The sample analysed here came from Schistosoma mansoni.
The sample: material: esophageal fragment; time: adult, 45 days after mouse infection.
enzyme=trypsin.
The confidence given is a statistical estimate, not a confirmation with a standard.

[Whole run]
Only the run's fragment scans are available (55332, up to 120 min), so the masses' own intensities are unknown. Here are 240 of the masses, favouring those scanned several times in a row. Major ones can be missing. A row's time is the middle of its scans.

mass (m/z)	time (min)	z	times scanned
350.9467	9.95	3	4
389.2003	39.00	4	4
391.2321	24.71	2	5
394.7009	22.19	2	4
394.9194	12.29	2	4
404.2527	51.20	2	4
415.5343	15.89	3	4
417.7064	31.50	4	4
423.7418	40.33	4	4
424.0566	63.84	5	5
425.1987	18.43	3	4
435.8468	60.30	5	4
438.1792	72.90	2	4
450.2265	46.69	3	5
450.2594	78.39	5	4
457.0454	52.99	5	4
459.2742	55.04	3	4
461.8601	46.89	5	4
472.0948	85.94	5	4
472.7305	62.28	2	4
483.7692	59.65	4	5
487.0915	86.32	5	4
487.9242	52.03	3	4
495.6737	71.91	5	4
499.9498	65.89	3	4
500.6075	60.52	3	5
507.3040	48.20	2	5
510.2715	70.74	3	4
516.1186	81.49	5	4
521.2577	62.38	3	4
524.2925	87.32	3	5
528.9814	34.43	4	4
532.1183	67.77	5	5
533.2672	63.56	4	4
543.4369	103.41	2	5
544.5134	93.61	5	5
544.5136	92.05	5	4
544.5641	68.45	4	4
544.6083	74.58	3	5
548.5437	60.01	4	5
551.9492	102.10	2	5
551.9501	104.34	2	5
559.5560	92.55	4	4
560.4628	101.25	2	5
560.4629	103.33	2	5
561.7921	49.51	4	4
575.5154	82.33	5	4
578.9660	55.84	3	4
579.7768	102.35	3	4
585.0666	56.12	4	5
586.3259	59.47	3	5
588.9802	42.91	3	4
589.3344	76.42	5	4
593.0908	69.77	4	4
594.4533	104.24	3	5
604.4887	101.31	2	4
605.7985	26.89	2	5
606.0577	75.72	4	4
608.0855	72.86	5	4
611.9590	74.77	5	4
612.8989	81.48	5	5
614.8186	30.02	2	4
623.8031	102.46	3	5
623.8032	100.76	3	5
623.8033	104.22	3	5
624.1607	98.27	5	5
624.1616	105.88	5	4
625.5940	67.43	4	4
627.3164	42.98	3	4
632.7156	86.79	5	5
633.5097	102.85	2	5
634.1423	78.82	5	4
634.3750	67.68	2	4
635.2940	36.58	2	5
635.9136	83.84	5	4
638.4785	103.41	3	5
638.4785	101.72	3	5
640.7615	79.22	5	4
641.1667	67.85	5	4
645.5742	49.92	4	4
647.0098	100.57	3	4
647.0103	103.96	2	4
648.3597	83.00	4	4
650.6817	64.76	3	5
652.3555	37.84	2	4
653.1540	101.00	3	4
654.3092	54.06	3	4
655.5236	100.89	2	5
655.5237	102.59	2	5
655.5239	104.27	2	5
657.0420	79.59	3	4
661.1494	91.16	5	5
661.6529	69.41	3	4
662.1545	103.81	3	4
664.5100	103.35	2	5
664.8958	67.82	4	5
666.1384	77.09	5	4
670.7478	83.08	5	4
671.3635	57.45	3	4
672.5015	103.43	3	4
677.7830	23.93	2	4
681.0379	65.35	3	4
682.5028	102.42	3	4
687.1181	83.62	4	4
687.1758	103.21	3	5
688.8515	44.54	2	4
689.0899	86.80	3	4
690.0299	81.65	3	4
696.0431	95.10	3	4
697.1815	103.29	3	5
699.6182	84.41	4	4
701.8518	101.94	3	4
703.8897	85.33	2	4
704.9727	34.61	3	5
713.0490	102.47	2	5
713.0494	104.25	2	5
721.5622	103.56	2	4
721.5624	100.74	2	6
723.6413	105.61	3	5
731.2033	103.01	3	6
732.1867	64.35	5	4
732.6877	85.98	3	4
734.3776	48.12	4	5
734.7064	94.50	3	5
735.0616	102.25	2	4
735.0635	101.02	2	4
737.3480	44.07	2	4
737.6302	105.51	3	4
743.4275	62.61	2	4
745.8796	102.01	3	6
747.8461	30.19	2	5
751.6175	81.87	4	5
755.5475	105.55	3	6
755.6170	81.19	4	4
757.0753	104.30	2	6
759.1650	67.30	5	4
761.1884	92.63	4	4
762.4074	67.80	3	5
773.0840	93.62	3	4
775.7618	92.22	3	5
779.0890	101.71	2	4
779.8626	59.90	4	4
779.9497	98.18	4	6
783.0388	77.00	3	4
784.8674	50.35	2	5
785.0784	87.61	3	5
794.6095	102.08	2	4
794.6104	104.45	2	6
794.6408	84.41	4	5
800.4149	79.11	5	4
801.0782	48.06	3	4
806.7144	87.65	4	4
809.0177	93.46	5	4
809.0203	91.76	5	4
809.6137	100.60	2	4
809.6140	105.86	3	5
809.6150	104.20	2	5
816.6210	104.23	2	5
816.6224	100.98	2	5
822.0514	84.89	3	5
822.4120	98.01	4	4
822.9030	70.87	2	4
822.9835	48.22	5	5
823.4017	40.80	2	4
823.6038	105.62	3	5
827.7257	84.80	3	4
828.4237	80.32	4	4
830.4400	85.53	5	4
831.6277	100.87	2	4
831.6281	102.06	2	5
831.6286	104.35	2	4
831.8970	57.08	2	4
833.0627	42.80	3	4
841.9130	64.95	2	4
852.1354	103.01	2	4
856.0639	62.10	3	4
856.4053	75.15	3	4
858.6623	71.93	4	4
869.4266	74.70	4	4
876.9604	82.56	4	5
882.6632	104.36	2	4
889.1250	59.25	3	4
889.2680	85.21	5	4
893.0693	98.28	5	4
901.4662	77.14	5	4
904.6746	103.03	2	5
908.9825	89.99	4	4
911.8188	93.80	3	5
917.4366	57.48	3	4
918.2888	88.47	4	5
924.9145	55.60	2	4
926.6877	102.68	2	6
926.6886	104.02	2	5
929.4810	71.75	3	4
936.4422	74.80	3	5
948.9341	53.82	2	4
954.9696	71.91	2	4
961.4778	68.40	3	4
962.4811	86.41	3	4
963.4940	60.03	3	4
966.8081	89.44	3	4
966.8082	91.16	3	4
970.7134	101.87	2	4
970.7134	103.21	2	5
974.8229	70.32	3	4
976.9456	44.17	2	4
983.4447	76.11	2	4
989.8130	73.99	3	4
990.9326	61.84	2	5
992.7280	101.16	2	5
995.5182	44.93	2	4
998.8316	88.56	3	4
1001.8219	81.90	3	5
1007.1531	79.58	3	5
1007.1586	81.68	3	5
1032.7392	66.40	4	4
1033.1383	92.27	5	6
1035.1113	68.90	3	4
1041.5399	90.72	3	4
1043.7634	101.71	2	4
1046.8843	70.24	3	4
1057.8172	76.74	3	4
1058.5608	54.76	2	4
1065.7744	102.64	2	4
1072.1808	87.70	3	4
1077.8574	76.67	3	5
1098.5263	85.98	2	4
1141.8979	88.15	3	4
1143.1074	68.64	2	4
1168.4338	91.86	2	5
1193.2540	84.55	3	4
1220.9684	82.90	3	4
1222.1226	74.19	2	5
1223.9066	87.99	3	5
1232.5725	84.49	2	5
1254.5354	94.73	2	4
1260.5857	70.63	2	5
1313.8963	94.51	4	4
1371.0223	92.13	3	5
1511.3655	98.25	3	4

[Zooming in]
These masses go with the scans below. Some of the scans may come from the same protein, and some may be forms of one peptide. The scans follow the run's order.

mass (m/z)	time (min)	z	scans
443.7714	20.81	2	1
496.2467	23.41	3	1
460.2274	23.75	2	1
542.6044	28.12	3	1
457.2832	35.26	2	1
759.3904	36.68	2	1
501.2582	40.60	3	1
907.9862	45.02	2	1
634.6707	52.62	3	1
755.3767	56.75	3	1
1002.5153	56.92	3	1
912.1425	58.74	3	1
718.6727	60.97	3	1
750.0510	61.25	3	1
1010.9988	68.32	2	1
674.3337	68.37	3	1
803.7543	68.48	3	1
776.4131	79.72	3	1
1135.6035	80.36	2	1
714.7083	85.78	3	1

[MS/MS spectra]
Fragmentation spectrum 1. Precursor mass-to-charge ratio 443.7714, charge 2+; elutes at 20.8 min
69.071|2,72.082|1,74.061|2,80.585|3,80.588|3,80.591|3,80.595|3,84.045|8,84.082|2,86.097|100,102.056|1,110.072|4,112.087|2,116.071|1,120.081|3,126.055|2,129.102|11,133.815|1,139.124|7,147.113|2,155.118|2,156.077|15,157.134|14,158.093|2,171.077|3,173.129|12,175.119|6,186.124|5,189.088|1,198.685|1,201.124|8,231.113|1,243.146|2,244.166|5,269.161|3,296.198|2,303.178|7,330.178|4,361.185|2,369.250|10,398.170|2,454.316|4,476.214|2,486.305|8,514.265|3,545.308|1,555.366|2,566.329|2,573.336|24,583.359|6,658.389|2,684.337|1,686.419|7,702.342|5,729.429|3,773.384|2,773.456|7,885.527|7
Call: LSLSGGKPK
Posterior probability: 99%
Other candidates: n/a
From: Major vault protein (A0A5K4F4G0)
Fragment matches:
immonium L/I 86.097
y6 573.336
a2 173.129
y1-H2O 129.102
b2 201.124
y5 486.305
y7 686.419
y8 773.456
y2 244.166
internal GK 186.124
internal SGGK 330.178
immonium K-NH3 84.082
internal GGK 243.146
b3-H2O 296.198
y1 147.113

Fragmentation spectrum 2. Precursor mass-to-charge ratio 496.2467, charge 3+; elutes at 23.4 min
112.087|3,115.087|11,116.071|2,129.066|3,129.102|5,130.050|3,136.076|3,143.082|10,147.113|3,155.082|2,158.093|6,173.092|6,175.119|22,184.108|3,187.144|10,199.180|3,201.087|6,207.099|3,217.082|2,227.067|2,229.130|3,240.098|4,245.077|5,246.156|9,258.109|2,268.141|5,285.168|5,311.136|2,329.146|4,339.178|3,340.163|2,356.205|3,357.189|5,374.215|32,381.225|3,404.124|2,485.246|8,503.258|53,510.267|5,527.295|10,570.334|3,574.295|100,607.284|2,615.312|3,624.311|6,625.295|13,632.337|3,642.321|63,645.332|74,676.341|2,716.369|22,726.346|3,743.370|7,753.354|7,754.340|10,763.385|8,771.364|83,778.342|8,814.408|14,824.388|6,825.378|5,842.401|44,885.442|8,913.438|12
Call: QRIEDEAAAEQAR
Posterior probability: 99%
Other candidates: n/a
From: Major vault protein (A0A5K4F4G0)
Fragment matches:
y5 574.295
b6 771.364
y6 645.332
b5 642.321
y4 503.258
b7 842.401
y3 374.215
y7 716.369
y1 175.119
a7 814.408
b5-NH3 625.295
b8 913.438
internal AA-CO 115.087
internal AA 143.082
b6-NH3 754.340
b4 527.295
y2 246.156
y4-H2O 485.246
a8 885.442
a6 743.370
b6-H2O 753.354
b7-H2O 824.388
internal EA 201.087
b5-H2O 624.311
y1-NH3 158.093
internal EA-CO 173.092
internal ED 245.077
b2-NH3 268.141
y3-NH3 357.189
b4-NH3 510.267
b2 285.168
b7-NH3 825.378
internal EQ-H2O 240.098
internal AEQ 329.146
b3-NH3 381.225
y2-NH3 229.130
y3-H2O 356.205
immonium R-NH3 112.087
internal ED-CO 217.082
internal ED-H2O 227.067
internal EQ 258.109
internal AEQ-H2O 311.136

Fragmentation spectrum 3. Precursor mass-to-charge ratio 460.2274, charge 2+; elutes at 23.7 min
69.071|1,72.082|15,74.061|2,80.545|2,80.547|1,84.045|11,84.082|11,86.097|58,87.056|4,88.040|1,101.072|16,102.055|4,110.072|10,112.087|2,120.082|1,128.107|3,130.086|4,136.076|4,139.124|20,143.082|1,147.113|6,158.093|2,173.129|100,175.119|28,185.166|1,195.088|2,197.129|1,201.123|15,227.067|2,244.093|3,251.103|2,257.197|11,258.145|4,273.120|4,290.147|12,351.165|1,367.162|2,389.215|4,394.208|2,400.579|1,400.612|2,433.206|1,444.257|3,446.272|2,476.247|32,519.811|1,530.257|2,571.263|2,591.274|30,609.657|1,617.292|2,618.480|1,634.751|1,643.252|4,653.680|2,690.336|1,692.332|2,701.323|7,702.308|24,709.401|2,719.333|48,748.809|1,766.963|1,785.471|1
Call: SIQDSVDR
Posterior probability: 99%
Other candidates: n/a
From: Major vault protein (A0A5K4F4G0)
Fragment matches:
a2 173.129
immonium L/I 86.097
y6 719.333
y4 476.247
y5 591.274
y1 175.119
y6-NH3 702.308
immonium Q 101.072
immonium V 72.082
b2 201.123
y2 290.147
immonium Q-NH3 84.045
y6-H2O 701.323
y2-NH3 273.120
y3 389.215
internal QD 244.093
immonium R-NH3 112.087
y1-NH3 158.093
immonium D 88.040
y6-H2O++ 351.165

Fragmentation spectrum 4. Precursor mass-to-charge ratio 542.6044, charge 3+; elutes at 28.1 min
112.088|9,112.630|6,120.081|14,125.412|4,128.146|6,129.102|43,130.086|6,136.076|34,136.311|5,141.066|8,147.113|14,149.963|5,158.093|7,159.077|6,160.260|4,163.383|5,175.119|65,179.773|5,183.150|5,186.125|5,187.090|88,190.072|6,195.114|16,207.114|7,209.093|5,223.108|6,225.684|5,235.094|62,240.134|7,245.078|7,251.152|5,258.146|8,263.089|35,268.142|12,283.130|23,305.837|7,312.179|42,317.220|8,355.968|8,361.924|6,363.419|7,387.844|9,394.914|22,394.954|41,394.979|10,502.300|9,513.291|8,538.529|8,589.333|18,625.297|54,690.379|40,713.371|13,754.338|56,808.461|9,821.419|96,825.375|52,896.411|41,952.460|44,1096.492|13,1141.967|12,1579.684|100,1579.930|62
Call: [Gln->pyro-Glu]-QRIEDEAAAEQARR
Posterior probability: 99%
Other candidates: n/a
From: Major vault protein (A0A5K4F4G0)
Fragment matches:
y1 175.119
b6 754.338
b5 625.297
b7 825.375
b8 896.411
y6-NH3 713.371
b10 1096.492
b2 268.142
immonium R-NH3 112.088
y4-NH3 513.291
y1-NH3 158.093
Probable co-eluting peptide: MMMTSGQAVK (2+), giving y1 147.113, b2 263.089, y3 317.220, y5 502.300, y6 589.333, y7 690.379, y8 821.419, y9 952.460

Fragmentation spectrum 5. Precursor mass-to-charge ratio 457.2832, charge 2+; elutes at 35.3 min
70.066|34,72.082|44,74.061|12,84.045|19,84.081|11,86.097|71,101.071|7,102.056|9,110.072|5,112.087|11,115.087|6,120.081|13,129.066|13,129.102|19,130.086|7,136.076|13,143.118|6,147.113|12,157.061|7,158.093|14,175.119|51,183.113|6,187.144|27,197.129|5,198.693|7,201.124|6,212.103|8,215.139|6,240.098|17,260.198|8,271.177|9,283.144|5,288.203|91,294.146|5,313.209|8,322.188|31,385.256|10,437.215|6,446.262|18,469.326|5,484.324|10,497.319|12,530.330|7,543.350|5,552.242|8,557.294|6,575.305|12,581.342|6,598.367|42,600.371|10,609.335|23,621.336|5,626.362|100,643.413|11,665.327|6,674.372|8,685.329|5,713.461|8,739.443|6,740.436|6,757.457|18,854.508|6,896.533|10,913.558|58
Call: RNLLEIR
Posterior probability: 99%
Other candidates: n/a
From: Major vault protein (A0A5K4F4G0)
Fragment matches:
b5 626.362
y2 288.203
immonium L/I 86.097
parent 913.558
y1 175.119
a5 598.367
b5-NH3 609.335
immonium E-H2O 84.045
y6 757.457
y1-NH3 158.093
b4 497.319
immonium R-NH3 112.087
y5 643.413
y2-NH3 271.177
immonium E 102.056
y5-H2O++ 313.209
y4 530.330
b6 739.443
y6-NH3 740.436
a4 469.326

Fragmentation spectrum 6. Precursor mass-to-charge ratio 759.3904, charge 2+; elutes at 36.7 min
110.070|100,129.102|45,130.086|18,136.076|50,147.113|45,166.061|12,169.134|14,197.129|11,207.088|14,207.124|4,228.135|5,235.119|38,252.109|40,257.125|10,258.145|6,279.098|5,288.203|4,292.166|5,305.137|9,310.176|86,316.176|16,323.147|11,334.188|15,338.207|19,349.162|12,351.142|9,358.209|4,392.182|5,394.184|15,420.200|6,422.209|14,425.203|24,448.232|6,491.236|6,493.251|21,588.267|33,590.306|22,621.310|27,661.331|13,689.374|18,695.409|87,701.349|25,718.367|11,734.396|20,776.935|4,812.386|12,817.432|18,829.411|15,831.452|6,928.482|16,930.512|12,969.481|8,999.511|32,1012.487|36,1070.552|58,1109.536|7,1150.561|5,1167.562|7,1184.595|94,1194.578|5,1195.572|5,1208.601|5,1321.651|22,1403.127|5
Call: VPHNAAVQIYDYK
Posterior probability: 99%
Other candidates: n/a
From: Major vault protein (A0A5K4F4G0)
Fragment matches:
immonium H 110.070
y10 1184.595
y2 310.176
y9 1070.552
immonium Y 136.076
y1-H2O 129.102
y1 147.113
internal HN 252.109
internal PH 235.119
y4 588.267
y8 999.511
y5 701.349
y3 425.203
y11 1321.651
b6 590.306
b8 817.432
b7 689.374
y1-NH3 130.086
y7 928.482
b3-H2O 316.176
y6 829.411
b3 334.188
internal HNAA 394.184
a2 169.134
y11++ 661.331
y6-NH3 812.386
b9 930.512
internal PHN 349.162
internal HNA 323.147
b2 197.129
internal NAA 257.125
y10-NH3 1167.562
b4 448.232
internal PHNA 420.200
internal PHNAA 491.236
internal IYD 392.182
internal YD 279.098
b11 1208.601
internal VQ 228.135
y2-H2O 292.166
internal PH-CO 207.124

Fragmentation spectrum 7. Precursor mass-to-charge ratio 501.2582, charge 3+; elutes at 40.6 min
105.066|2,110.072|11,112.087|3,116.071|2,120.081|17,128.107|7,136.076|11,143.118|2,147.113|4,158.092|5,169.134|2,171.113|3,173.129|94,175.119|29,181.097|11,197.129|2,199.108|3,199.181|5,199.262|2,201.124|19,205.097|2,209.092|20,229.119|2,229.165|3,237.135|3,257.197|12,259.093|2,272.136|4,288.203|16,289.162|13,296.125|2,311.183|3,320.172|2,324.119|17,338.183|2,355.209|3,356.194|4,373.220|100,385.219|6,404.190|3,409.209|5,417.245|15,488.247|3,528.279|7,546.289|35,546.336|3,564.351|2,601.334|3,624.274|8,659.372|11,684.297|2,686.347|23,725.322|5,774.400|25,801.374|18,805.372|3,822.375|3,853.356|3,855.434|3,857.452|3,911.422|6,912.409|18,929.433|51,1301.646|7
Against scan 3, the neutral mass is about 582.31 Da heavier. The peaks in common include scan 3's b2 and y1. Shifted by that mass: that scan's y6 to 1301.646 (y11 here).
Call: SIQDSVDRLDPTR
Posterior probability: 90%
Other candidates: n/a
From: Major vault protein (A0A5K4F4G0)
Fragment matches:
y3 373.220
a2 173.129
y1 175.119
b2 201.124
y11 1301.646
internal DRL 385.219
y1-NH3 158.092
y3-NH3 356.194
y7-NH3 855.434
immonium R-NH3 112.087
y3-H2O 355.209
y5 601.334
y4 488.247
Probable co-eluting peptide: LLVHTIPTGYDNR (3+), giving y2 289.162, y3 404.190, b5 564.351, y5 624.274, y6 725.322, y7 822.375

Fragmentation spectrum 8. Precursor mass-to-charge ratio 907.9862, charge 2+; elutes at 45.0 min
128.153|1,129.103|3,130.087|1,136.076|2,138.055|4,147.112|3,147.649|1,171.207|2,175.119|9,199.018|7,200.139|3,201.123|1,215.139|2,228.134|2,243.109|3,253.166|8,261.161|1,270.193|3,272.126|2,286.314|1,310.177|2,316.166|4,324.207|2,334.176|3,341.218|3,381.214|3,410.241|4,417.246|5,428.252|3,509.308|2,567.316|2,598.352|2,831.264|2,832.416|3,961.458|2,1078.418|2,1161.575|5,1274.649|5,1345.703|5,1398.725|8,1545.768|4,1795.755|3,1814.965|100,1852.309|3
Call: LRAEALSIETNAELER
Posterior probability: 99%
Other candidates: n/a
From: Major vault protein (A0A5K4F4G0)
Fragment matches:
parent 1814.965
y1 175.119
b13 1398.725
b2-NH3 253.166
y3 417.246
y11 1274.649
y12 1345.703
y10 1161.575
y14 1545.768
b2 270.193
y7 832.416
y8 961.458
b3-NH3 324.207
internal AEA 272.126

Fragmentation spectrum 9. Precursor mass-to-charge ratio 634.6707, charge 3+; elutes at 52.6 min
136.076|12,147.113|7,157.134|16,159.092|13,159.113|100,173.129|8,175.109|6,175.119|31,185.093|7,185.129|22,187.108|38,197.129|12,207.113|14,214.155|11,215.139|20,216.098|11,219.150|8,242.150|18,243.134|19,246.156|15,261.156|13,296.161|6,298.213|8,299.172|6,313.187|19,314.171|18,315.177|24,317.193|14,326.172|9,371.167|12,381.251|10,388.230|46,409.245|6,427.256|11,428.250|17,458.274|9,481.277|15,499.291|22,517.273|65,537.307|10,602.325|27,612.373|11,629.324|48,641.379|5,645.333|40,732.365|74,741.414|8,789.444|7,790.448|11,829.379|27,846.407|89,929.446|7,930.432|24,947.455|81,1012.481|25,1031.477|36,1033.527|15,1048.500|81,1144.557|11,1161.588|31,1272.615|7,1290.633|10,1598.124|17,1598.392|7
Call: SVQLAIEITTNSQEAAAR
Posterior probability: 99%
Other candidates: n/a
From: Major vault protein (A0A5K4F4G0)
Fragment matches:
a2 159.113
y8 846.407
y10 1048.500
y9 947.455
y7 732.365
y5 517.273
y4 388.230
y6 645.333
b2 187.108
y10-NH3 1031.477
y11 1161.588
y1 175.119
y8-NH3 829.379
y9-NH3 930.432
b5 499.291
internal LA 185.129
internal IT 215.139
internal IE 243.134
internal QLA 313.187
internal AIE 314.171
internal QL 242.150
b4 428.250
internal LA-CO 157.134
b5-H2O 481.277
y2 246.156
y3 317.193
internal IT-H2O 197.129
internal QL-CO 214.155
internal LAIE 427.256
internal TN 216.098
b6 612.373
y11-NH3 1144.557
y12 1290.633
b7 741.414
internal LAI 298.213
y9-H2O 929.446
y12-H2O 1272.615
internal AIE-H2O 296.161

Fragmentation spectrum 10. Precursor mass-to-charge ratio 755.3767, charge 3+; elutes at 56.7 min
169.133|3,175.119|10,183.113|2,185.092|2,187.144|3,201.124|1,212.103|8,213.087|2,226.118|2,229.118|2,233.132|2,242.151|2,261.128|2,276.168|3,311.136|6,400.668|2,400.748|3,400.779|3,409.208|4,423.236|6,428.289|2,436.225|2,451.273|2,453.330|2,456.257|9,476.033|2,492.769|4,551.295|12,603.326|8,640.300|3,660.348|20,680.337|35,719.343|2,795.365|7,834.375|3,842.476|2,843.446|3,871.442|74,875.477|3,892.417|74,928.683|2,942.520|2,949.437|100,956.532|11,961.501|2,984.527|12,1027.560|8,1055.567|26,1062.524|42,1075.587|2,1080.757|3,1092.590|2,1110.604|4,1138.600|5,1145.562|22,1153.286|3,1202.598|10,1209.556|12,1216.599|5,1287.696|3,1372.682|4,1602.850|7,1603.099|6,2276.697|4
Call: ARVEFGPNLAM[Oxidation]LGPDEQFTR
Posterior probability: 99%
Other candidates: n/a
From: Major vault protein (A0A5K4F4G0)
Fragment matches:
y8 949.437
b8 871.442
y7 892.417
y9 1062.524
y5 680.337
b10 1055.567
y10-CH4SO 1145.562
b6 660.348
b9 984.527
y4 551.295
y10 1209.556
a9 956.532
b11 1202.598
y1 175.119
b4 456.257
internal PN 212.103
b5 603.326
y6 795.365
y3 423.236
b11-CH4SO 1138.600
y11-CH4SO 1216.599
b9++ 492.769
a8 843.446
y2 276.168
internal M[Oxidation]L-CO 233.132
internal PD-CO 185.092
internal VE 229.118
internal PD 213.087
internal M[Oxidation]L 261.128
b8++ 436.225
internal VE-CO 201.124

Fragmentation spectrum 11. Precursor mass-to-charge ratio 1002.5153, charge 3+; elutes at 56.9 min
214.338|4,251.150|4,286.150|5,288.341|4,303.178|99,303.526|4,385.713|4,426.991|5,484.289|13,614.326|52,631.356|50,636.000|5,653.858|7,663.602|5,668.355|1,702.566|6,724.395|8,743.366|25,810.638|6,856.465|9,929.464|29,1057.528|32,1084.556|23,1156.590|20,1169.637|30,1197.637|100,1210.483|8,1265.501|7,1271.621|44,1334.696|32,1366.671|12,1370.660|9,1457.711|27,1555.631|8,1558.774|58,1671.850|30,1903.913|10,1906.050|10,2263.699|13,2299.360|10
Call: DRLVFPQNNLHITSVDVQSVEPVDQR
Posterior probability: 90%
Other candidates: n/a
From: Major vault protein (A0A5K4F4G0)
Fragment matches:
b10 1197.637
y2 303.178
y14 1558.774
y5 614.326
b5 631.356
y11 1271.621
y9 1057.528
b11 1334.696
a10 1169.637
y15 1671.850
y8 929.464
y13 1457.711
y6 743.366
b9 1084.556
y10 1156.590
b4 484.289
b7 856.465
b12++ 724.395
y2-NH3 286.150
internal LH 251.150

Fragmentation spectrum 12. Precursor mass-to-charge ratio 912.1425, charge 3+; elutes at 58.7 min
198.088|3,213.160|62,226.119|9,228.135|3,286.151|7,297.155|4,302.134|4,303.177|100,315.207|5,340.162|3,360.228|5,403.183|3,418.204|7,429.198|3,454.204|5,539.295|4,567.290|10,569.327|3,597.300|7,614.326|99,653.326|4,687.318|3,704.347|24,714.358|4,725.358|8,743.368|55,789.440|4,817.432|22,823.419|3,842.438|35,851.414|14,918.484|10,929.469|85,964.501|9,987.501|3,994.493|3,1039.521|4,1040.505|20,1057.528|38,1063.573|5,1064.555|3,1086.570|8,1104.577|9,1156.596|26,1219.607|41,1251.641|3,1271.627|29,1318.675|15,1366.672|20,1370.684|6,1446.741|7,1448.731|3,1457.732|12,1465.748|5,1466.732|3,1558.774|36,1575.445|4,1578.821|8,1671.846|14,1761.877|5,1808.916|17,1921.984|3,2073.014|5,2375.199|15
Compared with scan 11, the neutral mass is about 271.12 Da lighter. Shared peaks include scan 11's y6, y8, y9, y10, y11, y13, y14 and y15. Moved by the same mass: scan 11's b11 to 1063.573 (b9 here).
Call: LVFPQNNLHITSVDVQSVEPVDQR
Posterior probability: 99%
Other candidates: n/a
From: Major vault protein (A0A5K4F4G0)
Fragment matches:
y2 303.177
y5 614.326
y8 929.469
b2 213.160
y6 743.368
y9 1057.528
y14 1558.774
y7 842.438
y11 1271.627
y10 1156.596
internal PQNNLH 704.347
y9-NH3 1040.505
y16 1808.916
y21 2375.199
y15 1671.846
y13 1457.732
internal PQNNL 567.290
internal PQ 226.119
y6-H2O 725.358
b14 1578.821
y5-NH3 597.300
y3 418.204
y2-NH3 286.151
y12 1370.684
b3 360.228
internal PQNN 454.204
b9 1063.573
y9-H2O 1039.521
internal SVD 302.134
internal TSVD 403.183
internal NL 228.135
y17 1921.984
internal PQN 340.162

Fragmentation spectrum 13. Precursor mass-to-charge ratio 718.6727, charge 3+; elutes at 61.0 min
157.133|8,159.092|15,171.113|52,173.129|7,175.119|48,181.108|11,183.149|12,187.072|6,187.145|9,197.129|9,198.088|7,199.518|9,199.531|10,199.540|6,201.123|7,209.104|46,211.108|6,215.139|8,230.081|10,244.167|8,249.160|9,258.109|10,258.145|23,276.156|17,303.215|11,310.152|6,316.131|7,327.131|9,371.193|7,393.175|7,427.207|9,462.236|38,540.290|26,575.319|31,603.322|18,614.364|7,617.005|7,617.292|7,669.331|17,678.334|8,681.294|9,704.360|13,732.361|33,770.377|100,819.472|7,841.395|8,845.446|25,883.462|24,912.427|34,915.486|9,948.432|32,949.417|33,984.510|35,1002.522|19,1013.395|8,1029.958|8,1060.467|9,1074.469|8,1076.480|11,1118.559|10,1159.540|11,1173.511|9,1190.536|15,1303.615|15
Call: AVIGEAYM[Oxidation]LNQDEELWEK
Posterior probability: 99%
Other candidates: n/a
From: Major vault protein (A0A5K4F4G0)
Fragment matches:
b2 171.113
y3 462.236
y7 948.432
y4 575.319
y2-H2O 258.145
y2 276.156
immonium W 159.092
y10 1303.615
y9 1190.536
b7 704.360
y8 1076.480
internal GEA 258.109
y9-NH3 1173.511
internal IGEA 371.193

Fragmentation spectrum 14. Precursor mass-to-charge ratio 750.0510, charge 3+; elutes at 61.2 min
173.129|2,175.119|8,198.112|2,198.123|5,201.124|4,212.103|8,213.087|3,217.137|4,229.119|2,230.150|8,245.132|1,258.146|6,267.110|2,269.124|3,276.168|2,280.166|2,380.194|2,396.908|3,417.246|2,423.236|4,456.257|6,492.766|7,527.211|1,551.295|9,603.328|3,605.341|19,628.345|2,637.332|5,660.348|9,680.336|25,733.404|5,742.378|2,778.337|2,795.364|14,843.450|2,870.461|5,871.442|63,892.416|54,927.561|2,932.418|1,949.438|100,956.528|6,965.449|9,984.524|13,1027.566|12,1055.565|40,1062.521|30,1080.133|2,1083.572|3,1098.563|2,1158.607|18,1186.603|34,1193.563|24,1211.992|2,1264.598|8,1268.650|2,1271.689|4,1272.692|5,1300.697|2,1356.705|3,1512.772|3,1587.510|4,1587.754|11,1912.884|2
Relative to scan 10, this peptide measures about 15.98 Da lighter. Shared peaks include that scan's y2, y3, y4, y5, y6, y7, y8 and y9. Moved by the same mass: that scan's b11 to 1186.603, y10 to 1193.563.
Call: ARVEFGPNLAMLGPDEQFTR
Posterior probability: 90%
Other candidates: n/a
From: Major vault protein (A0A5K4F4G0)
Fragment matches:
y8 949.438
b8 871.442
y7 892.416
b10 1055.565
b11 1186.603
y9 1062.521
y5 680.336
y10 1193.563
a11 1158.607
y6 795.364
b9 984.524
a10 1027.566
y4 551.295
b6 660.348
y1 175.119
y11 1264.598
internal PN 212.103
b9++ 492.766
b4 456.257
a9 956.528
internal ML-CO 217.137
y3 423.236
internal VE-CO 201.124
b13 1356.705
internal PD 213.087
internal GPN 269.124
b5 603.328
a8 843.450
y2 276.168
internal VE 229.119
y6-NH3 778.337
internal ML 245.132
y8-NH3 932.418

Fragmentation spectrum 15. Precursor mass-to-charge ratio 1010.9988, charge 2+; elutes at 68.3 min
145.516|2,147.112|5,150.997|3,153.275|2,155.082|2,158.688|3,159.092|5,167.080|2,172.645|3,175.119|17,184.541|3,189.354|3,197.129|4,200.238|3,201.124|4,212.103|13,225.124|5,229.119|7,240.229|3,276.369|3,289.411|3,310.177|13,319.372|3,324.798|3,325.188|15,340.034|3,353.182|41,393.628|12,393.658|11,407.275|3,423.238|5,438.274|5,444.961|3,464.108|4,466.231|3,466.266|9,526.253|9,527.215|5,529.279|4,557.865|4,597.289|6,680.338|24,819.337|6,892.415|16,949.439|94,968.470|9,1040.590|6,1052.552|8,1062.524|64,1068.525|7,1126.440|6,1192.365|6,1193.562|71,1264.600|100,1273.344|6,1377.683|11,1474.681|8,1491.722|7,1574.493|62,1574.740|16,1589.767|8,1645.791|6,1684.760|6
Against scan 14, this peptide measures about 227.15 Da lighter. Shared peaks include that scan's y1, y3, y5, y7, y8, y9, y10 and y11.
Call: VEFGPNLAMLGPDEQFTR
Posterior probability: 99%
Other candidates: n/a
From: Major vault protein (A0A5K4F4G0)
Fragment matches:
y11 1264.600
y8 949.439
y10 1193.562
y9 1062.524
y5 680.338
y1 175.119
y7 892.415
internal PNL 325.188
internal PN 212.103
y12 1377.683
b2 229.119
y13 1491.722
y15 1645.791
y10++ 597.289
y3 423.238
a2 201.124
internal GP 155.082

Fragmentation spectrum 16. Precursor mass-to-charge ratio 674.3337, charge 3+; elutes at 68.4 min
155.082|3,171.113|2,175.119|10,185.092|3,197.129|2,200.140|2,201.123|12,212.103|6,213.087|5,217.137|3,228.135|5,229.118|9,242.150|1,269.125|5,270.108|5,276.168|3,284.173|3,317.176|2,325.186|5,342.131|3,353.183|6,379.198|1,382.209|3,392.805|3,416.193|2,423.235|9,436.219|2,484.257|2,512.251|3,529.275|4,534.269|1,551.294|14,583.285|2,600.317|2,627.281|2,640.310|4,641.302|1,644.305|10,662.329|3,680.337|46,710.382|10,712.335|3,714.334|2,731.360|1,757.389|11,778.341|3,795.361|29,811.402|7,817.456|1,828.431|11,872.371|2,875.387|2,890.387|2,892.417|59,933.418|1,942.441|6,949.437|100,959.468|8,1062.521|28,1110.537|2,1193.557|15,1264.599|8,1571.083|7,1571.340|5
Same neutral mass as scan 15, in a different charge state and at about the same time. Shared peaks include that scan's y1, y3, y5, y7, y8, y9, y10 and y11.
Call: VEFGPNLAMLGPDEQFTR
Posterior probability: 99%
Other candidates: n/a
From: Major vault protein (A0A5K4F4G0)
Fragment matches:
y8 949.437
y7 892.417
y5 680.337
y6 795.361
y9 1062.521
y10 1193.557
y4 551.294
a2 201.123
b7 757.389
b8 828.431
b6 644.305
y1 175.119
b2 229.118
y3 423.235
y11 1264.599
b9 959.468
b8-NH3 811.402
b9-NH3 942.441
internal PN 212.103
internal NL 228.135
internal GPN 269.125
internal PNL 325.186
internal PD 213.087
internal GPD 270.108
internal GP 155.082
y2 276.168
internal PD-CO 185.092
internal PDE 342.131
internal GPNL 382.209
y6-NH3 778.341
y5-H2O 662.329
b5-H2O 512.251
internal NL-CO 200.140
internal LG 171.113
y7-NH3 875.387
b6-NH3 627.281
internal FGPN 416.193
y4-NH3 534.269

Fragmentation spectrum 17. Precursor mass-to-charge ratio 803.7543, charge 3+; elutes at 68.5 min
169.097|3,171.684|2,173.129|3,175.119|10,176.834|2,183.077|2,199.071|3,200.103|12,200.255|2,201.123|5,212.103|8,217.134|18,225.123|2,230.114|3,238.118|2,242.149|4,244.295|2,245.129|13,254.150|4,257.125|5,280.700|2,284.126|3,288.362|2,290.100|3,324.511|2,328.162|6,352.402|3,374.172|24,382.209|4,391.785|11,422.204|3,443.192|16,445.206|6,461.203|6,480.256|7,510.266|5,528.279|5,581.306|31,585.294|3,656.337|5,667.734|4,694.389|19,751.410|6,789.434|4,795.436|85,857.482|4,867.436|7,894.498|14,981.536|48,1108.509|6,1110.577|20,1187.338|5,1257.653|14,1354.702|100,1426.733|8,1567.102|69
Call: AQQSLQGATVAPFESVTLTTFGR
Posterior probability: 99%
Other candidates: n/a
From: Mitochondrial chaperone BCS1 (A0A3Q0KII2)
Fragment matches:
y12 1354.702
y7 795.436
y9 981.536
y5 581.306
internal PFE 374.172
y10 1110.577
y6 694.389
internal PF-CO 217.134
y8 894.498
y11 1257.653
internal PF 245.129
b2 200.103
y1 175.119
internal GAT-H2O 212.103
b9-H2O 867.436
y4 480.256
b3 328.162
internal PFES 461.203
internal APFE 445.206
b5 528.279
b5-H2O 510.266
b6 656.337
internal QQ 257.125
internal SL 201.123
internal LQ 242.149
internal GAT 230.114
internal SL-CO 173.129
internal AP 169.097
b2-NH3 183.077

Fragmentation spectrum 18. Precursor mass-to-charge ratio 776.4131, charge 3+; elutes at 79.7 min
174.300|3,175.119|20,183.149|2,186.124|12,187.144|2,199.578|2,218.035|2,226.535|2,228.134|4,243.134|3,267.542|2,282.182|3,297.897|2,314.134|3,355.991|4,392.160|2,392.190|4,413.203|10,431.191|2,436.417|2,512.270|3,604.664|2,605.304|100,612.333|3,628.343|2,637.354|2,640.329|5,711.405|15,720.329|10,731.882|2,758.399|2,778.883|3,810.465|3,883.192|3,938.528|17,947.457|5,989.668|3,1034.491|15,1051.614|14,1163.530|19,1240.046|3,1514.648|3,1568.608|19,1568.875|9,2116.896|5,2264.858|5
Call: [Carbamidomethyl]-KLPSEVVQLLESNIDPFADR
Posterior probability: 80%
Other candidates: K[Carbamidomethyl]LPSEVVQLLESNIDPFADR (confidence 10%)
From: Major vault protein (A0A5K4F4G0)
Fragment matches for the leading candidate:
y5 605.304
y1 175.119
y10 1163.530
b8 938.528
b6 711.405
y9 1034.491
b9 1051.614
b1 186.124
y6 720.329
internal PSEV 413.203
y8 947.457
internal PSEVVQ 640.329
internal VQ 228.134
internal LE 243.134
internal PSEVV 512.270
b5 612.333
b7 810.465
b2-NH3 282.182
internal PSE 314.134
internal DPFA 431.191

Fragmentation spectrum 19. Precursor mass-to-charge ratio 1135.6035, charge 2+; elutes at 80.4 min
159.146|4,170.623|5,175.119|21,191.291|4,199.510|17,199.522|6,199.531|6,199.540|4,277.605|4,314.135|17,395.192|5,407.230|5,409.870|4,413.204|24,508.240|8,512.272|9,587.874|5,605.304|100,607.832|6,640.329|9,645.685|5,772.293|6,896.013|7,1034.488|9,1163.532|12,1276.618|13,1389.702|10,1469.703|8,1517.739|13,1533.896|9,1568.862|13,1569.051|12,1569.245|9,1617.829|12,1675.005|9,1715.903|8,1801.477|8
Call: KLPSEVVQLLESNIDPFADR
Posterior probability: 90%
Other candidates: n/a
From: Major vault protein (A0A5K4F4G0)
Fragment matches:
y5 605.304
internal PSEV 413.204
y1 175.119
internal PSE 314.135
y11 1276.618
y10 1163.532
y12 1389.702
internal PSEVV 512.272
y9 1034.488
internal PSEVVQ 640.329
y15 1715.903

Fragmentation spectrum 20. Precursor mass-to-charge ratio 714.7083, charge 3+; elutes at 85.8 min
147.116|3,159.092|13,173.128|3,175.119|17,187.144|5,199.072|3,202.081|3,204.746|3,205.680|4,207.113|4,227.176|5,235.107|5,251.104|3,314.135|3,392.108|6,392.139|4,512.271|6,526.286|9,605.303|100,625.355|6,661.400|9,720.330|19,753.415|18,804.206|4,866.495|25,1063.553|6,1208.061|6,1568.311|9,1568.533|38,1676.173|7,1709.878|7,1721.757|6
Call: LPSEVVQLLESNIDPFADR
Posterior probability: 90%
Other candidates: n/a
From: Major vault protein (A0A5K4F4G0)
Fragment matches:
y5 605.303
b8 866.495
y6 720.330
b7 753.415
y1 175.119
b5 526.286
internal PSEVV 512.271
b6 625.355
internal LL 227.176
internal PSE 314.135
internal SN 202.081

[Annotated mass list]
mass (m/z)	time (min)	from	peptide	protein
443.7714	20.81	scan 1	LSLSGGKPK	Major vault protein (A0A5K4F4G0)
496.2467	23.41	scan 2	QRIEDEAAAEQAR	Major vault protein (A0A5K4F4G0)
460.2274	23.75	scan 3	SIQDSVDR	Major vault protein (A0A5K4F4G0)
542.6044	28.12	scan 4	[Gln->pyro-Glu]-QRIEDEAAAEQARR	Major vault protein (A0A5K4F4G0)
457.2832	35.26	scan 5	RNLLEIR	Major vault protein (A0A5K4F4G0)
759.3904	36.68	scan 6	VPHNAAVQIYDYK	Major vault protein (A0A5K4F4G0)
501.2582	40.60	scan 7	SIQDSVDRLDPTR	Major vault protein (A0A5K4F4G0)
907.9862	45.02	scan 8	LRAEALSIETNAELER	Major vault protein (A0A5K4F4G0)
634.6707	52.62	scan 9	SVQLAIEITTNSQEAAAR	Major vault protein (A0A5K4F4G0)
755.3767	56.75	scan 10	ARVEFGPNLAM[Oxidation]LGPDEQFTR	Major vault protein (A0A5K4F4G0)
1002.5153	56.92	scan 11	DRLVFPQNNLHITSVDVQSVEPVDQR	Major vault protein (A0A5K4F4G0)
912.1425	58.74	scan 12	LVFPQNNLHITSVDVQSVEPVDQR	Major vault protein (A0A5K4F4G0)
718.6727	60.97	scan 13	AVIGEAYM[Oxidation]LNQDEELWEK	Major vault protein (A0A5K4F4G0)
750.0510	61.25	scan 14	ARVEFGPNLAMLGPDEQFTR	Major vault protein (A0A5K4F4G0)
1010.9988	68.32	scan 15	VEFGPNLAMLGPDEQFTR	Major vault protein (A0A5K4F4G0)
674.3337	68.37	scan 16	VEFGPNLAMLGPDEQFTR	Major vault protein (A0A5K4F4G0)
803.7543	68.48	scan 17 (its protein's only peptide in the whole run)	AQQSLQGATVAPFESVTLTTFGR	Mitochondrial chaperone BCS1 (A0A3Q0KII2) (rests on one peptide)
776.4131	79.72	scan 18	[Carbamidomethyl]-KLPSEVVQLLESNIDPFADR (site uncertain)	Major vault protein (A0A5K4F4G0)
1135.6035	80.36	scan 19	KLPSEVVQLLESNIDPFADR	Major vault protein (A0A5K4F4G0)
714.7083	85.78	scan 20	LPSEVVQLLESNIDPFADR	Major vault protein (A0A5K4F4G0)

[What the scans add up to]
- Scans 1, 2, 3, 4, 5, 6, 7, 8, 9, 10, 11, 12, 13, 14, 15, 16, 18, 19 and 20: 16 peptides of Major vault protein (A0A5K4F4G0). These scans cover residues 412-449, 453-465, 471-483, 487-515, 623-648, 656-673, 690-709 and 745-760 of its 870 residues.